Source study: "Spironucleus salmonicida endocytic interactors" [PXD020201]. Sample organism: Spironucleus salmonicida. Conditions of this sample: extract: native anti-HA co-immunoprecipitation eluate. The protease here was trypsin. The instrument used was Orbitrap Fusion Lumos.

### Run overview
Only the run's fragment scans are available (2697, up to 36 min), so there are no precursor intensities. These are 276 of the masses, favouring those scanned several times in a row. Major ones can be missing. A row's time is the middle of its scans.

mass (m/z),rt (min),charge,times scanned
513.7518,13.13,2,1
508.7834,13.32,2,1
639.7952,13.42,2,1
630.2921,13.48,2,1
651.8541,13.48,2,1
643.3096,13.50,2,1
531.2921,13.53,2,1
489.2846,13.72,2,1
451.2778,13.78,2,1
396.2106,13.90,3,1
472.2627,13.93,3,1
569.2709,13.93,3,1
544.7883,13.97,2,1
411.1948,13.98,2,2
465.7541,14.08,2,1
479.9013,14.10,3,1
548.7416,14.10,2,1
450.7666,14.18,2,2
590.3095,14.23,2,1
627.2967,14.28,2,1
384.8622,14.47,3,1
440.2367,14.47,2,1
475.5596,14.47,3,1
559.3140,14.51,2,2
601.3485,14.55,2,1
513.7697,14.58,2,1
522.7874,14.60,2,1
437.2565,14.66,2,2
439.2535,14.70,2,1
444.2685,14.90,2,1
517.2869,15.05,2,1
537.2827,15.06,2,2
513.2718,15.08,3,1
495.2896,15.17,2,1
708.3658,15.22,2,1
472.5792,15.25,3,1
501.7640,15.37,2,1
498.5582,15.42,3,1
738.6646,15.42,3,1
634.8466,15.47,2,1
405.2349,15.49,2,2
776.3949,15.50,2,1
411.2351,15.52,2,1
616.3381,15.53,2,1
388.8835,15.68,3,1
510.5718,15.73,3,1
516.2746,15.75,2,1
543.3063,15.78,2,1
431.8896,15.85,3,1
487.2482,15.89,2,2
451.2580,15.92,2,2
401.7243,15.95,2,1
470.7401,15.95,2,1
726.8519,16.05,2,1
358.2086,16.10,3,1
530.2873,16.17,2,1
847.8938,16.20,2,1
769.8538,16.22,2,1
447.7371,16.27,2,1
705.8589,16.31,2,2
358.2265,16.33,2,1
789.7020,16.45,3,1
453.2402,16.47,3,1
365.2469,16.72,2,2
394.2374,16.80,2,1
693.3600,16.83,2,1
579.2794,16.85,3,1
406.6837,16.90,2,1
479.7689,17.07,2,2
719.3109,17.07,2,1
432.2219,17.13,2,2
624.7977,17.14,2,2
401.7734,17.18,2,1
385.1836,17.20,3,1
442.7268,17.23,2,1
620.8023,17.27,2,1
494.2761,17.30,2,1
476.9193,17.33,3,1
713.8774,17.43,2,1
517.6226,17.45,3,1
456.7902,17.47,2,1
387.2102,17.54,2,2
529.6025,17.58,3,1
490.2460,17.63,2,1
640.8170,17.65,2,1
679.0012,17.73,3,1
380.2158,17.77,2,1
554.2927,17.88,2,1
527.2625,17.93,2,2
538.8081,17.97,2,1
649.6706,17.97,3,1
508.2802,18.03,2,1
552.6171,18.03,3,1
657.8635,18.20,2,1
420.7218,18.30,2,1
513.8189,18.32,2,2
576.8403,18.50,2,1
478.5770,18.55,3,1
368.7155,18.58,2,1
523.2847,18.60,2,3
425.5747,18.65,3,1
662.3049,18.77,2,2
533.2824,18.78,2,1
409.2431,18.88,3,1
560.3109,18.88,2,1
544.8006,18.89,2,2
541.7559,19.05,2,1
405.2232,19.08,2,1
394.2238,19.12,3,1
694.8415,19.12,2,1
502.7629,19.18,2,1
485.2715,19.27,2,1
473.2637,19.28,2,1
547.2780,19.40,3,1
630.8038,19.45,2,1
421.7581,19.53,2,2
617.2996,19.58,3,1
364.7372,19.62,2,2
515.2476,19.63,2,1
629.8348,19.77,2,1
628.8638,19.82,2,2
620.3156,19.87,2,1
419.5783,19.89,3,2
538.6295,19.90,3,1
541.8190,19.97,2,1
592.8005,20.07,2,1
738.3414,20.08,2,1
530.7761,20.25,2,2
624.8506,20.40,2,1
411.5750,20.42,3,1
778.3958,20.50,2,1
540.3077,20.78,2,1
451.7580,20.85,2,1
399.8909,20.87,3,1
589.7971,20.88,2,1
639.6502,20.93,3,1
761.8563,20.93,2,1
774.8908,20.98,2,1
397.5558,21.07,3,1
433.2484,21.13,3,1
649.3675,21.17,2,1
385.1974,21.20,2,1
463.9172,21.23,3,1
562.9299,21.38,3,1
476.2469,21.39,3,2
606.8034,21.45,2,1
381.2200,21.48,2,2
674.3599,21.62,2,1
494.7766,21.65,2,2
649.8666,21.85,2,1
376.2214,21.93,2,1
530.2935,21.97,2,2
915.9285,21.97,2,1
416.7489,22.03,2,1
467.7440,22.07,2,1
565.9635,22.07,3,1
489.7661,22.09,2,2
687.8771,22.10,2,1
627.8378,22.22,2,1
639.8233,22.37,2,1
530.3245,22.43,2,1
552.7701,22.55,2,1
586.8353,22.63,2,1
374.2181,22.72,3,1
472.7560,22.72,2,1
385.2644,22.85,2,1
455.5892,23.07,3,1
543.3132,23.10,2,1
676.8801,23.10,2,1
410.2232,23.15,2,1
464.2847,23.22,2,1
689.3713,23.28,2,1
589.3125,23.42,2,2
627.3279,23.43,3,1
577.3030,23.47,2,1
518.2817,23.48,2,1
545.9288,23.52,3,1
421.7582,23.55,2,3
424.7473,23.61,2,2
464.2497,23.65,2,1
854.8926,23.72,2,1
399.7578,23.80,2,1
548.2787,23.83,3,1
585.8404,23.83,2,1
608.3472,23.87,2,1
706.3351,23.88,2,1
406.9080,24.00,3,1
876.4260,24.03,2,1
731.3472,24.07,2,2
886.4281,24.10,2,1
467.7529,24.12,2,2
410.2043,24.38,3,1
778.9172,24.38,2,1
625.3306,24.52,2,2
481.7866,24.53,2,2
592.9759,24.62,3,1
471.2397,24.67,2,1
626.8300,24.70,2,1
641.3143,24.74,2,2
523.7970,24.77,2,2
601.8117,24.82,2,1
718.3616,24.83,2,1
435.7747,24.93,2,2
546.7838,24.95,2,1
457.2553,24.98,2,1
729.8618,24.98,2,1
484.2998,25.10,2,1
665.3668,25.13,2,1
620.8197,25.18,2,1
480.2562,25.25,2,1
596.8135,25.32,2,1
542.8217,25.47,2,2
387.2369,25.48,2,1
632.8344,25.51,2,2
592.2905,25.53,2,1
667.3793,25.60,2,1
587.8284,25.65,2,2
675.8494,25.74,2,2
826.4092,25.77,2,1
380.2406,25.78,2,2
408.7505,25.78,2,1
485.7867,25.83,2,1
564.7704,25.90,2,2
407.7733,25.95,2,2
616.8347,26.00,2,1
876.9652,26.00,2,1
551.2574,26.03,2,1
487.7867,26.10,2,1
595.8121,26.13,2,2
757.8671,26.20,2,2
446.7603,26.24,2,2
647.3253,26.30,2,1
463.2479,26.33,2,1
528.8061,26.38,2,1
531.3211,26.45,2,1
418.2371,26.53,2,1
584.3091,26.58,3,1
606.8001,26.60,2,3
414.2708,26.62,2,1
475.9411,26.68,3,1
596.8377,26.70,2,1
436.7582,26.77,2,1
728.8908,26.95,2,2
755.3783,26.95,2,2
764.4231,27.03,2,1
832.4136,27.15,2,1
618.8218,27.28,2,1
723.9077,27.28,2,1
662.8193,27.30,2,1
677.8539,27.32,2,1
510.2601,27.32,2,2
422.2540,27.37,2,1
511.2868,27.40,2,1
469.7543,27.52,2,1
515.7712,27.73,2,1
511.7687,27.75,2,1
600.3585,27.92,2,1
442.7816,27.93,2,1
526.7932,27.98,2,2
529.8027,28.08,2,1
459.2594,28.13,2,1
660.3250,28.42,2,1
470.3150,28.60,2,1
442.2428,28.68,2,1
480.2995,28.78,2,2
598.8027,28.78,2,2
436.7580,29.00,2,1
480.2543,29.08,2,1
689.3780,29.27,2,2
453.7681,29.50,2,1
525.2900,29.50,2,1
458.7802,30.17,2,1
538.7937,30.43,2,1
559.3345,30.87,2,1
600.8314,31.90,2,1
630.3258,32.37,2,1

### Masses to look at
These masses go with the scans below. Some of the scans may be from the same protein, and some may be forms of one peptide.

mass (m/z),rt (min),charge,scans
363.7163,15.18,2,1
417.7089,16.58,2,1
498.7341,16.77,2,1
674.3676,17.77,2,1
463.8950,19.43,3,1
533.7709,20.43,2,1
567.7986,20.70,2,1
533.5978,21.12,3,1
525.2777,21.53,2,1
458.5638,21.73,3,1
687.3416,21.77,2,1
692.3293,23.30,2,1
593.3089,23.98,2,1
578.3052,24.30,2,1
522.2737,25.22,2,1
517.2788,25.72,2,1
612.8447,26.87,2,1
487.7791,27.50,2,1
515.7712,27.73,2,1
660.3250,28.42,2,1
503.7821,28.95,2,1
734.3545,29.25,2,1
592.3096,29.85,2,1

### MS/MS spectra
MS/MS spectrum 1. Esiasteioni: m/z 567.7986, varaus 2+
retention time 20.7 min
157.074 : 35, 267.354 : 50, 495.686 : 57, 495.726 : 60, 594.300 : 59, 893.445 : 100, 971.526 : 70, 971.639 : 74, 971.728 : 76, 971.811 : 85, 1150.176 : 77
Fragment assignments:
594.300: y4
893.445: y7
Interpretation: QIDALYQQR (60%) / something else (40%)

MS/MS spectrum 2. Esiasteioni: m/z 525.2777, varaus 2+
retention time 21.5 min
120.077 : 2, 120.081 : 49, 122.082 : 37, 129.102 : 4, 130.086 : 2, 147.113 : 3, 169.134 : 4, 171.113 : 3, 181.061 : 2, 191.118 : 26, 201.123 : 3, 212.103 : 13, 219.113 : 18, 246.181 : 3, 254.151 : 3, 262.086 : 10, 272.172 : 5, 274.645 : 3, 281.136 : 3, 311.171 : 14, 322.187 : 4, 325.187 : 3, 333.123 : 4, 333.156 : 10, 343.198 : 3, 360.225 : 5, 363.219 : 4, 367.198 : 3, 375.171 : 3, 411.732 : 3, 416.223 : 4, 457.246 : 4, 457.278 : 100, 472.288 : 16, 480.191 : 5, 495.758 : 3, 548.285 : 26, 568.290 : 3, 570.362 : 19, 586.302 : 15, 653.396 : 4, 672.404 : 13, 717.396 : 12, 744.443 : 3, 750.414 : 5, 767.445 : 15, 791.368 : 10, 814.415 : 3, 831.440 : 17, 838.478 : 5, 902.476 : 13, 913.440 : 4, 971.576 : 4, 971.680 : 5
Fragment assignments:
147.113: y1
246.181: y2
360.225: y3
457.278: y4
570.362: y5
717.396: y6
831.440: y7
416.223: y7(2+)
902.476: y8
219.113: b2
333.156: b3
480.191: b4
129.102: y1-18
130.086: y1-17
343.198: y3-17
653.396: y6-64
767.445: y7-64
814.415: y7-17
838.478: y8-64
191.118: a2
212.103: PN internal
262.086: NM(+15.99) internal
311.171: PNV internal
325.187: IPN internal
333.123: ANM(+15.99) internal
375.171: NM(+15.99)I internal
120.081: immonium F
Interpretation: FANM(+15.99)IPNVK (99%)

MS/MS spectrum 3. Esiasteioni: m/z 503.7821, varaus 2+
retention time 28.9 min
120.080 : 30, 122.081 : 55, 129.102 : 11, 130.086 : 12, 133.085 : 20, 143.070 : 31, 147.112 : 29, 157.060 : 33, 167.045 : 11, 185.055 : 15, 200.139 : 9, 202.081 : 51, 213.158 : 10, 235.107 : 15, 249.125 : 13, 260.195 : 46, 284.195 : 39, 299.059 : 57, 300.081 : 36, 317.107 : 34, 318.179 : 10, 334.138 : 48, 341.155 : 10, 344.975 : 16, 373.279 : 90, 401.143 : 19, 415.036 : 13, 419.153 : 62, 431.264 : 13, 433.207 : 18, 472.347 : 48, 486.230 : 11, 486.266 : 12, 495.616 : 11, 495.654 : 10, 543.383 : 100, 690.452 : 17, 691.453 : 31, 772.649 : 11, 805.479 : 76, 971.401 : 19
Fragment assignments:
147.112: y1
260.195: y2
373.279: y3
472.347: y4
543.383: y5
690.452: y6
805.479: y7
202.081: b2
317.107: b3
129.102: y1-18
130.086: y1-17
185.055: b2-17
300.081: b3-17
213.158: VL internal
284.195: AVL internal
318.179: FAV internal
334.138: DFA internal
431.264: FAVL internal
433.207: DFAV internal
120.080: immonium F
Interpretation: SNDFAVLLK (99%)

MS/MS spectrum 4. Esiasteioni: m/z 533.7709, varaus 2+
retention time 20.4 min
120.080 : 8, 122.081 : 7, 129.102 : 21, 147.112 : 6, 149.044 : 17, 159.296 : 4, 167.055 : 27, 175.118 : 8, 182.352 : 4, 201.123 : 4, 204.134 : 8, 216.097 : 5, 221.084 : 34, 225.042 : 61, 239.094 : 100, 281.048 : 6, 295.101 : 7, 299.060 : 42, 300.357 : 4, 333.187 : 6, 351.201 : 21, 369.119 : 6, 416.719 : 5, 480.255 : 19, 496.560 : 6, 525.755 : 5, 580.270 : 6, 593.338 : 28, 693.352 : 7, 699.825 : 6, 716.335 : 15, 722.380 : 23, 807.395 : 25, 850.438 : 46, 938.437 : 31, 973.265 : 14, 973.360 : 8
Fragment assignments:
147.112: y1
204.134: y2
351.201: y3
580.270: y5
693.352: y6
807.395: y7
938.437: y8
716.335: b6
129.102: y1-18
120.080: immonium F
Interpretation: KMNLNDFGK (99%)

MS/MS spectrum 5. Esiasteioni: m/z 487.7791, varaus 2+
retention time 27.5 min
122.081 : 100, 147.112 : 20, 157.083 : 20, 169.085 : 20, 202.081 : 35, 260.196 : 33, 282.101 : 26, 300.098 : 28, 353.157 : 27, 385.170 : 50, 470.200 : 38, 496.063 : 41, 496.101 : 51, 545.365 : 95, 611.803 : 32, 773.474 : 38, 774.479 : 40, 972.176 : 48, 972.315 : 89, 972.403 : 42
Fragment assignments:
147.112: y1
260.196: y2
545.365: y5
773.474: y7
202.081: b2
Interpretation: SNDLATLLK (99%)

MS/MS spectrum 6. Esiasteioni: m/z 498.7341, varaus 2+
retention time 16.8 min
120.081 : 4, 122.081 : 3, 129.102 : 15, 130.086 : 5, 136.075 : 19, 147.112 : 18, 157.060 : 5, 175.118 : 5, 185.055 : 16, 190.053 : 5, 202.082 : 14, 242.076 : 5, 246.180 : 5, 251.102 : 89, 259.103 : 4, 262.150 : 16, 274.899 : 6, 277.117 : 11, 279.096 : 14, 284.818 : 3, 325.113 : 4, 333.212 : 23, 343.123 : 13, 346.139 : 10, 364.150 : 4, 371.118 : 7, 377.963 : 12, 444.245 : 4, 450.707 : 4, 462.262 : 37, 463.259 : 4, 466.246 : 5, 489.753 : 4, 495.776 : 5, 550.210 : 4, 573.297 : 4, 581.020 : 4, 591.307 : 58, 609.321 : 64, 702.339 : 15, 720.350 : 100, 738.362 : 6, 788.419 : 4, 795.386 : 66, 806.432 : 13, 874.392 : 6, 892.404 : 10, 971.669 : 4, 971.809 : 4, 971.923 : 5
Fragment assignments:
147.112: y1
246.180: y2
333.212: y3
609.321: y5
738.362: y6
795.386: y7
202.082: b2
259.103: b3
129.102: y1-18
130.086: y1-17
444.245: y4-18
591.307: y5-18
720.350: y6-18
892.404: y8-17
185.055: b2-17
242.076: b3-17
371.118: b4-17
277.117: EF internal
346.139: FES-18 internal
364.150: FES internal
120.081: immonium F
Interpretation: SNGEFESVK (99%)

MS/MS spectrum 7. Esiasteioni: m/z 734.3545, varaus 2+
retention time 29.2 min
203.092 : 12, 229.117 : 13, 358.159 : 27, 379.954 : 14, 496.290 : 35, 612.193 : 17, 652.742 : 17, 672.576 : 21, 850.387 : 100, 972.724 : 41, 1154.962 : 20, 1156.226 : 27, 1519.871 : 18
Fragment assignments:
850.387: y7
229.117: b2
358.159: b3
Interpretation: LDEFIPEFDSQK (90%)

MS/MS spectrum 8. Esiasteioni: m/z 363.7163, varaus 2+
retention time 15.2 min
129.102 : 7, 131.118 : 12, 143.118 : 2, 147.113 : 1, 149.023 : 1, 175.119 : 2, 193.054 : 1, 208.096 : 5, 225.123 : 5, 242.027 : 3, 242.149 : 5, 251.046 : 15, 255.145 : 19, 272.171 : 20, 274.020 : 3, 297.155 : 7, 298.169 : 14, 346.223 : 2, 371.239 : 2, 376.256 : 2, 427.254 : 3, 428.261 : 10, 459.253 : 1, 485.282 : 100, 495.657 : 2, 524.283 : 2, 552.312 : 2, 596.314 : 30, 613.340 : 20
Fragment assignments:
175.119: y1
272.171: y2
371.239: y3
428.261: y4
485.282: y5
613.340: y6
242.149: b2
552.312: b6
255.145: y2-17
596.314: y6-17
225.123: b2-17
Interpretation: LQGGVPR (99%)

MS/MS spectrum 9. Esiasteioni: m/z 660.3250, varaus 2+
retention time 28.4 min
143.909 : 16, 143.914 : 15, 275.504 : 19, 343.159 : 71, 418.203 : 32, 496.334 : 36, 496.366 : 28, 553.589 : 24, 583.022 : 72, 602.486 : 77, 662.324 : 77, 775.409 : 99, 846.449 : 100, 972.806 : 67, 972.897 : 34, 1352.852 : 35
Fragment assignments:
418.203: y4
662.324: y6
775.409: y7
846.449: y8
343.159: b3
Interpretation: LNDMALMIGGER (90%)

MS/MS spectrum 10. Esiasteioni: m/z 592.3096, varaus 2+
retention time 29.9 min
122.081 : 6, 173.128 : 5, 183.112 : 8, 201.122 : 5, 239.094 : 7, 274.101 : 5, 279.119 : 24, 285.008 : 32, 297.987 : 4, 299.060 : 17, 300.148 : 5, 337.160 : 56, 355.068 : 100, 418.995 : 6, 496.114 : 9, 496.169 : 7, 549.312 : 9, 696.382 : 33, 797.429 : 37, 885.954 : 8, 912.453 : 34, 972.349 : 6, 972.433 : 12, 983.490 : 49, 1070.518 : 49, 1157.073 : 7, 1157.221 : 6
Fragment assignments:
549.312: y4
696.382: y5
797.429: y6
912.453: y7
983.490: y8
1070.518: y9
201.122: b2
183.112: b2-18
173.128: a2
274.101: SAD internal
Interpretation: LSADTFNFIR (99%)

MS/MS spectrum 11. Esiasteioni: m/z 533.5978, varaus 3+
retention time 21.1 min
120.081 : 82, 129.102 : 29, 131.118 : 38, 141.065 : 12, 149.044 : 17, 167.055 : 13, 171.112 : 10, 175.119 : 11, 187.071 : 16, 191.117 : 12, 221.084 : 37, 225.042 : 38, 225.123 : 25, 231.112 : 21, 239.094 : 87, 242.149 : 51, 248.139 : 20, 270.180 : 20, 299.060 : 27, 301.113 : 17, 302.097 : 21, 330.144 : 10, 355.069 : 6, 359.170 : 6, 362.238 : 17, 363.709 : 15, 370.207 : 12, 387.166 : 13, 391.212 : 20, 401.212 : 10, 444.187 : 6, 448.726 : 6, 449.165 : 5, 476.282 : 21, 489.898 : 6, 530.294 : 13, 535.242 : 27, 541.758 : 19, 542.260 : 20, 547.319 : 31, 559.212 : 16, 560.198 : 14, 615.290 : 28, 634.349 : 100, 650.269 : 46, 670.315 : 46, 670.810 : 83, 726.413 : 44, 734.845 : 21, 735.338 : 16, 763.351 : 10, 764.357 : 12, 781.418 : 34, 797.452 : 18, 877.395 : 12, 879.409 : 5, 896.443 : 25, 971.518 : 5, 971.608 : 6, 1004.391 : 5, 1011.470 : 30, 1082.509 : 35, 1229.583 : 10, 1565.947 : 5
Fragment assignments:
362.238: y3
476.282: y4
547.319: y5
634.349: y6
781.418: y7
391.212: y7(2+)
896.443: y8
448.726: y8(2+)
1011.470: y9
1082.509: y10
541.758: y10(2+)
1229.583: y11
615.290: y11(2+)
242.149: b2
370.207: b3
129.102: y1-18
530.294: y5-17
670.315: y12-18(2+)
670.810: y12-17(2+)
225.123: b2-17
187.071: AD internal
302.097: ADD internal
401.212: SANK internal
449.165: FADD internal
120.081: immonium F
542.260: y10(2+)+i
Interpretation: LQQFADDFSANKSK (99%)

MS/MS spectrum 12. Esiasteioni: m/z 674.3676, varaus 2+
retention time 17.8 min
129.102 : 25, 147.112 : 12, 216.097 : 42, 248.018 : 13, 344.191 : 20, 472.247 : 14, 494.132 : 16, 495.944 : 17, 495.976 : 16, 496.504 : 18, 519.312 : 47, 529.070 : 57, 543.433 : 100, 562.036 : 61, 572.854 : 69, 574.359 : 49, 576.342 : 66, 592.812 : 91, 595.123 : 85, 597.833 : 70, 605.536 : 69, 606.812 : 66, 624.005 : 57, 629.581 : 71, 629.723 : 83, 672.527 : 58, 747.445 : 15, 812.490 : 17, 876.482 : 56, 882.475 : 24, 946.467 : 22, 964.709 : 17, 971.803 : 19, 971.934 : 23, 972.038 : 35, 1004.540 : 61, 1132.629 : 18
Fragment assignments:
147.112: y1
747.445: y6
876.482: y7
1004.540: y8
1132.629: y9
216.097: b2
344.191: b3
472.247: b4
129.102: y1-18
Interpretation: SQKQEIVM(+15.99)LQK (99%)

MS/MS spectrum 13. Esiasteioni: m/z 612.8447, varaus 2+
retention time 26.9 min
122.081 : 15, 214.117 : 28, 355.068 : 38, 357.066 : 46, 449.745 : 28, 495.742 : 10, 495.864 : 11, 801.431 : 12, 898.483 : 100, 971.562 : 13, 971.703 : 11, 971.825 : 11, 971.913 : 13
Fragment assignments:
801.431: y7
898.483: y8
449.745: y8(2+)
214.117: b2
Interpretation: VNLPPLVEESK (90%)

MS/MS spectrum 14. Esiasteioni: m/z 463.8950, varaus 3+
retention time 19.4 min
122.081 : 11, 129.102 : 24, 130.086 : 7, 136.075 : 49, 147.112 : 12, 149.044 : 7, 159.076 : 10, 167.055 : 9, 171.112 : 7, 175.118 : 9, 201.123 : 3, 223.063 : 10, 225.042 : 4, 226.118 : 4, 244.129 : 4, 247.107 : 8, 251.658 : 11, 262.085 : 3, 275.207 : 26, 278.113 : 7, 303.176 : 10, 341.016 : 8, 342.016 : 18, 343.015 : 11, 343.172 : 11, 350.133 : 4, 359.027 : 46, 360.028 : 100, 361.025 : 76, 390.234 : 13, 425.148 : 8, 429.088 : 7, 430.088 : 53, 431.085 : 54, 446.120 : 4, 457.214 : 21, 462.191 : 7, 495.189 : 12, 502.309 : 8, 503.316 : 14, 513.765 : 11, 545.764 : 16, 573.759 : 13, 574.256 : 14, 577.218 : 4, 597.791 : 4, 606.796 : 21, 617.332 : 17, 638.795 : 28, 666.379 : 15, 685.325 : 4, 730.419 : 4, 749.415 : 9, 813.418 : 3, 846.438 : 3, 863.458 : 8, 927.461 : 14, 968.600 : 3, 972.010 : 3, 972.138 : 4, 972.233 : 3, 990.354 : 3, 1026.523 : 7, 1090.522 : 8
Fragment assignments:
147.112: y1
275.207: y2
390.234: y3
503.316: y4
666.379: y5
813.418: y6
927.461: y7
1090.522: y8
545.764: y8(2+)
638.795: y10(2+)
171.112: b2
129.102: y1-18
130.086: y1-17
749.415: y6-64
863.458: y7-64
1026.523: y8-64
513.765: y8-64(2+)
606.796: y10-64(2+)
350.133: GEY internal
425.148: YNM(+15.99) internal
136.075: immonium Y
Interpretation: LGEYNM(+15.99)YIDKK (99%)

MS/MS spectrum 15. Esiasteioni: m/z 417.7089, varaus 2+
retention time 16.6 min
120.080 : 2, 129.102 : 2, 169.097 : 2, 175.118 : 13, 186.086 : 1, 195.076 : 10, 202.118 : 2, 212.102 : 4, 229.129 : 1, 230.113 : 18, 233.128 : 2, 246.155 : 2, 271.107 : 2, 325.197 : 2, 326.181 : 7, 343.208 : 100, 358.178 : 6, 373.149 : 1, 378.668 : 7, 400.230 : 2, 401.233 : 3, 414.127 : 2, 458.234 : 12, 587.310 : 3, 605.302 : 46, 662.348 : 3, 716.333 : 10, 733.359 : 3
Fragment assignments:
175.118: y1
246.155: y2
343.208: y3
458.234: y4
605.302: y5
733.359: y6
230.113: b2
229.129: y2-17
325.197: y3-18
326.181: y3-17
716.333: y6-17
358.178: y6-18(2+)
212.102: b2-18
202.118: a2
169.097: PA internal
120.080: immonium F
Interpretation: TQFDPAR (99%)

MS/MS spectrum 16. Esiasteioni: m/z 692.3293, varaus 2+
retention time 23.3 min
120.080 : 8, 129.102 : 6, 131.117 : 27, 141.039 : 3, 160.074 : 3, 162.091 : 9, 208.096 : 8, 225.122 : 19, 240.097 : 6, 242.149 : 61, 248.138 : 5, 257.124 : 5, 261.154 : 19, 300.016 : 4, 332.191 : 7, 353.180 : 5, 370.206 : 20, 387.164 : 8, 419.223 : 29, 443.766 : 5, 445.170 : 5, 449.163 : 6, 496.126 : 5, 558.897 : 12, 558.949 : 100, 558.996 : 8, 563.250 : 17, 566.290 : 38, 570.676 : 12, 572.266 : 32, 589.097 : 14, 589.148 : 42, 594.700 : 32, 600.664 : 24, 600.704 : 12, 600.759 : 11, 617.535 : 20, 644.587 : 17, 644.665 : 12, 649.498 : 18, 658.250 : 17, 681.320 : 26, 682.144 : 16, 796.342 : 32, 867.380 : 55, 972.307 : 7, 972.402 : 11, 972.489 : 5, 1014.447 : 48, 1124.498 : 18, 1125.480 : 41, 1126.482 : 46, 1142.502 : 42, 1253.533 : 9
Compared with scan 11, this peptide measures about 215.13 Da lighter. The peaks in common include that scan's b2 and b3. Moved by the same mass: scan 11's y4 to 261.154 (y2 here), y5 to 332.191 (y3 here), y6 to 419.223 (y4 here), y7 to 566.290 (y5 here), y8 to 681.320 (y6 here).
Fragment assignments:
261.154: y2
332.191: y3
419.223: y4
566.290: y5
681.320: y6
796.342: y7
867.380: y8
1014.447: y9
1142.502: y10
242.149: b2
370.206: b3
129.102: y1-18
1124.498: y10-18
1125.480: y10-17
1253.533: y11-17
225.122: b2-17
353.180: b3-17
257.124: QQ internal
449.163: FADD internal
120.080: immonium F
1126.482: y10-17+i
Interpretation: LQQFADDFSANK (99%)

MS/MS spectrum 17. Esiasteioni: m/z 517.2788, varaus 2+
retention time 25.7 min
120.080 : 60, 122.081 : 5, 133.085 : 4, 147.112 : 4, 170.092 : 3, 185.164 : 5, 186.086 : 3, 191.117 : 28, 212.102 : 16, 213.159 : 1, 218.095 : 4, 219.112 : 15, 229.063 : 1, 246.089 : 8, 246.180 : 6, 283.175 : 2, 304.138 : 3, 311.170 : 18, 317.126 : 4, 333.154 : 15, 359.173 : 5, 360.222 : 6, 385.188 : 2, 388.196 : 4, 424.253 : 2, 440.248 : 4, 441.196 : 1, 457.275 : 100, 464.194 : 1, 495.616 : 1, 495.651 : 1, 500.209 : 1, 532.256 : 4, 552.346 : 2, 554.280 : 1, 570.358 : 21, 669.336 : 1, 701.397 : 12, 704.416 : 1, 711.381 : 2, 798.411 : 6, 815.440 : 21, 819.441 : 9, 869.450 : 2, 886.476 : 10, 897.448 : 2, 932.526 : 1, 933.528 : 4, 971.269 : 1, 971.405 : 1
Compared with scan 2, this peptide measures about 16.00 Da lighter. Recurring here: that scan's b2, b3, y1, y2, y3, y4 and y5. Shifted by that mass: scan 2's b4 to 464.194, y6 to 701.397, y7 to 815.440, y8 to 886.476.
Fragment assignments:
147.112: y1
246.180: y2
360.222: y3
457.275: y4
570.358: y5
701.397: y6
815.440: y7
886.476: y8
219.112: b2
333.154: b3
464.194: b4
440.248: y4-17
798.411: y7-17
869.450: y8-17
191.117: a2
186.086: AN internal
212.102: PN internal
218.095: NM-28 internal
246.089: NM internal
311.170: PNV internal
317.126: ANM internal
359.173: NMI internal
424.253: IPNV internal
120.080: immonium F
Interpretation: FANMIPNVK (99%)

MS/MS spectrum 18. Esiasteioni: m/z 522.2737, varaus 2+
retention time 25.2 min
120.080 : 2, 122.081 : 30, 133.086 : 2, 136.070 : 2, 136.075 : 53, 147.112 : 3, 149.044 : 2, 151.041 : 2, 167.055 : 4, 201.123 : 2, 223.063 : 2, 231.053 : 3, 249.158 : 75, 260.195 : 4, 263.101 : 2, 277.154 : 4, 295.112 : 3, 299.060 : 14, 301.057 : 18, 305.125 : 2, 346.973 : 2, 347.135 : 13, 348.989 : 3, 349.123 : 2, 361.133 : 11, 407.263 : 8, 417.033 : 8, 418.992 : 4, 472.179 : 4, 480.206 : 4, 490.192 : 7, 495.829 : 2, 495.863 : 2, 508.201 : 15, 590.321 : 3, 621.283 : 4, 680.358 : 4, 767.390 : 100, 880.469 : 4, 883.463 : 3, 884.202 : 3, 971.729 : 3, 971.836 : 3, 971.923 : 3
Fragment assignments:
147.112: y1
260.195: y2
407.263: y3
680.358: y6
767.390: y7
880.469: y8
277.154: b2
249.158: a2
201.123: IS internal
263.101: DF internal
361.133: SSAD internal
120.080: immonium F
136.075: immonium Y
Interpretation: YISSADFIK (99%)

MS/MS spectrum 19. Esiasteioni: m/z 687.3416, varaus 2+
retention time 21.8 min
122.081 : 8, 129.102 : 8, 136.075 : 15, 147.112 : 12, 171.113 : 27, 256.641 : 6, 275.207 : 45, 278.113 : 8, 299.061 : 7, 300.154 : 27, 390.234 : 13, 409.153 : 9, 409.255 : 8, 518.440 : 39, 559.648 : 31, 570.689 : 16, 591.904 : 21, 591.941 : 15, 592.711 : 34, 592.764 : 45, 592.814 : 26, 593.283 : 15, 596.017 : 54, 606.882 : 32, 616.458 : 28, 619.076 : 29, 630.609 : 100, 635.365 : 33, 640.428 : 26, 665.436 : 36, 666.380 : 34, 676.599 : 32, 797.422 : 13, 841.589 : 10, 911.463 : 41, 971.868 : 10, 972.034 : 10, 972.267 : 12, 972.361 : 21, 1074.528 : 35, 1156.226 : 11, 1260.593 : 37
Relative to scan 14, this peptide measures about 15.99 Da lighter. Shared peaks include that scan's b2, y1, y2, y3 and y5. Shifted by that mass: that scan's y6 to 797.422, y7 to 911.463, y8 to 1074.528.
Fragment assignments:
147.112: y1
275.207: y2
390.234: y3
666.380: y5
797.422: y6
911.463: y7
1074.528: y8
1260.593: y10
171.113: b2
300.154: b3
129.102: y1-18
593.283: y9-18(2+)
409.153: YNM internal
136.075: immonium Y
Interpretation: LGEYNMYIDKK (99%)

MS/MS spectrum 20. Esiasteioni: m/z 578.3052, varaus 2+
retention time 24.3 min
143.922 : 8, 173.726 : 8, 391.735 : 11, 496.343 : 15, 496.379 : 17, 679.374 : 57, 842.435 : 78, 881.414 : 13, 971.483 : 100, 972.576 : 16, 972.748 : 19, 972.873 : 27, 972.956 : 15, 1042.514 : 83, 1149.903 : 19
Fragment assignments:
679.374: y6
842.435: y7
971.483: y8
1042.514: y9
Interpretation: LAEYNGFITK (90%)

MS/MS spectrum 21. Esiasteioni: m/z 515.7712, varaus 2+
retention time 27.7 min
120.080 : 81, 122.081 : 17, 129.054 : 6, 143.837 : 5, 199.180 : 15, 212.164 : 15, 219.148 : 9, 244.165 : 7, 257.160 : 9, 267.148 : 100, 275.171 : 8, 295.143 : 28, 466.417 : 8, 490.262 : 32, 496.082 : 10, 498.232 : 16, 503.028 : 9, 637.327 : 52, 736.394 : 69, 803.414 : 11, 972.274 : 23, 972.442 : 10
Fragment assignments:
275.171: y2
490.262: y4
637.327: y5
736.394: y6
295.143: b2
257.160: y2-18
267.148: a2
120.080: immonium F
Interpretation: FFVFSQQK (99%)

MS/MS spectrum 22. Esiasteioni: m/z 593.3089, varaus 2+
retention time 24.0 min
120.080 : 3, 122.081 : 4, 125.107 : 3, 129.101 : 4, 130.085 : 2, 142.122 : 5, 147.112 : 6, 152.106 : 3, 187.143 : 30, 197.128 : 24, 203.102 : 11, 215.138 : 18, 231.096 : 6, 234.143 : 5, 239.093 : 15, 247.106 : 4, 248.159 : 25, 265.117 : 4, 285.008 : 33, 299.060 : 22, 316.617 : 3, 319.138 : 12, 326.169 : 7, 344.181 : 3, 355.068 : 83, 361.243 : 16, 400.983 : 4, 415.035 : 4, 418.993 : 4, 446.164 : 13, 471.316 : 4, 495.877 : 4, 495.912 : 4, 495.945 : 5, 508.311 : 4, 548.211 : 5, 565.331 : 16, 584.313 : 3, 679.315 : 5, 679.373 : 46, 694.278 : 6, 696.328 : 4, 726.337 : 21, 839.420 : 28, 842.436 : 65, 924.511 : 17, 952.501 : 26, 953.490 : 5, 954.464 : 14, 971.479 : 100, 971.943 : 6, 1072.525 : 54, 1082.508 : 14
Fragment assignments:
147.112: y1
248.159: y2
361.243: y3
508.311: y4
565.331: y5
679.373: y6
842.436: y7
971.479: y8
1072.525: y9
215.138: b2
344.181: b3
129.101: y1-18
130.085: y1-17
197.128: b2-18
326.169: b3-18
187.143: a2
203.102: TE-28 internal
231.096: TE internal
319.138: NGF internal
120.080: immonium F
Interpretation: LTEYNGFITK (99%)

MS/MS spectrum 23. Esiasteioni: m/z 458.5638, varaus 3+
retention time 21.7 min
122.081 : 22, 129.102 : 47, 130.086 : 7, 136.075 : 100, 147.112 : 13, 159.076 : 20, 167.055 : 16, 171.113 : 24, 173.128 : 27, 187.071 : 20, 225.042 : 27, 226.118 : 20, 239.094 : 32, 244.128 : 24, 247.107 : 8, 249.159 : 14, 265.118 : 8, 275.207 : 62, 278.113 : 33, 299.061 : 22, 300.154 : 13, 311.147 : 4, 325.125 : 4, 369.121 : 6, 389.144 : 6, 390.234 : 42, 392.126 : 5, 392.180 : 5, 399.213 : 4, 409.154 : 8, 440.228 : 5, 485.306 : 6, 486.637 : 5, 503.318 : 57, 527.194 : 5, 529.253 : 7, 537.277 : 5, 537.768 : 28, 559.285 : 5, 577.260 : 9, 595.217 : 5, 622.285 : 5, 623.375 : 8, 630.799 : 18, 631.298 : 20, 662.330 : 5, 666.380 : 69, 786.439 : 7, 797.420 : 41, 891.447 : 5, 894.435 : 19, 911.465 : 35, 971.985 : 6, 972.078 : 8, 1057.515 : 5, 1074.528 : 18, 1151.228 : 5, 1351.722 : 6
The same neutral mass as scan 19, in a different charge state and at about the same time. Recurring here: scan 19's b3, y1, y2, y3, y5, y6, y7 and y8.
Fragment assignments:
147.112: y1
275.207: y2
390.234: y3
503.318: y4
666.380: y5
797.420: y6
399.213: y6(2+)
911.465: y7
1074.528: y8
537.768: y8(2+)
630.799: y10(2+)
171.113: b2
300.154: b3
577.260: b5
129.102: y1-18
130.086: y1-17
485.306: y4-18
894.435: y7-17
529.253: y8-17(2+)
622.285: y10-17(2+)
159.076: GE-28 internal
187.071: GE internal
244.128: DK internal
278.113: YN internal
392.180: YID internal
409.154: YNM internal
136.075: immonium Y
631.298: y10(2+)+i
Interpretation: LGEYNMYIDKK (99%)

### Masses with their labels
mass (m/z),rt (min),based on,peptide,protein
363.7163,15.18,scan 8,LQGGVPR,Sec7 domain-containing protein (V6LTB4)
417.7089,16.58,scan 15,TQFDPAR,Vacuolar protein sorting 35 (V6LYG7)
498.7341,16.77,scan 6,SNGEFESVK,Vacuolar protein sorting 35 (V6LYG7)
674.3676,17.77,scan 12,SQKQEIVM(+15.99)LQK,Vacuolar protein sorting 35 (V6LYG7)
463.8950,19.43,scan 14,LGEYNM(+15.99)YIDKK,EF-hand domain-containing protein (A0A9P8LYD6)
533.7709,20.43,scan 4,KMNLNDFGK,Vacuolar protein sorting 35 (V6LYG7)
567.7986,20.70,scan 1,QIDALYQQR (uncertain),"EF-hand domain-containing protein (A0A9P8LYD6), if the peptide is right"
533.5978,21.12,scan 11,LQQFADDFSANKSK,EF-hand domain-containing protein (A0A9P8LYD6)
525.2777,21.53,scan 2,FANM(+15.99)IPNVK,EF-hand domain-containing protein (A0A9P8LYD6)
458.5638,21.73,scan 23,LGEYNMYIDKK,EF-hand domain-containing protein (A0A9P8LYD6)
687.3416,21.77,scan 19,LGEYNMYIDKK,EF-hand domain-containing protein (A0A9P8LYD6)
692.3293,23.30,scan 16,LQQFADDFSANK,EF-hand domain-containing protein (A0A9P8LYD6)
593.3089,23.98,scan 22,LTEYNGFITK,EF-hand domain-containing protein (A0A9P8LYD6)
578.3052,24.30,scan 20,LAEYNGFITK,EF-hand domain-containing protein (A0A9P8LYD6)
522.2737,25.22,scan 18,YISSADFIK,Sec7 domain-containing protein (V6LTB4)
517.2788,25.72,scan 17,FANMIPNVK,EF-hand domain-containing protein (A0A9P8LYD6)
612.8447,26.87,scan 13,VNLPPLVEESK,EF-hand domain-containing protein (A0A9P8LYD6)
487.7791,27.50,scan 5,SNDLATLLK,EF-hand domain-containing protein (A0A9P8LYD6)
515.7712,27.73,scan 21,FFVFSQQK,Sec7 domain-containing protein (V6LTB4)
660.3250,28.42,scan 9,LNDMALMIGGER,EF-hand domain-containing protein (A0A9P8LYD6)
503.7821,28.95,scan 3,SNDFAVLLK,EF-hand domain-containing protein (A0A9P8LYD6)
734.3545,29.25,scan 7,LDEFIPEFDSQK,EF-hand domain-containing protein (A0A9P8LYD6)
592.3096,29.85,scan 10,LSADTFNFIR,Vacuolar protein sorting 35 (V6LYG7)

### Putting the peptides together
- Scans 2, 3, 5, 7, 9, 11, 13, 14, 16, 17, 19, 20, 22 and 23: 11 peptides of EF-hand domain-containing protein (SS50377_21861, A0A9P8LYD6). These scans cover residues 385-396, 450-459, 480-488, 497-510, 512-520, 562-572, 599-621, 625-633 and 900-909 of its 1611 residues. Scan 1 may belong here too.
- Scans 4, 6, 10, 12 and 15: 5 peptides of Vacuolar protein sorting 35 (SS50377_10516, V6LYG7). These scans cover residues 34-42, 152-162, 216-222, 438-446 and 618-627 of its 793 residues.
- Scans 8, 18 and 21: 3 peptides of Sec7 domain-containing protein (SS50377_12222, V6LTB4). These scans cover residues 396-404, 489-495 and 824-831 of its 979 residues.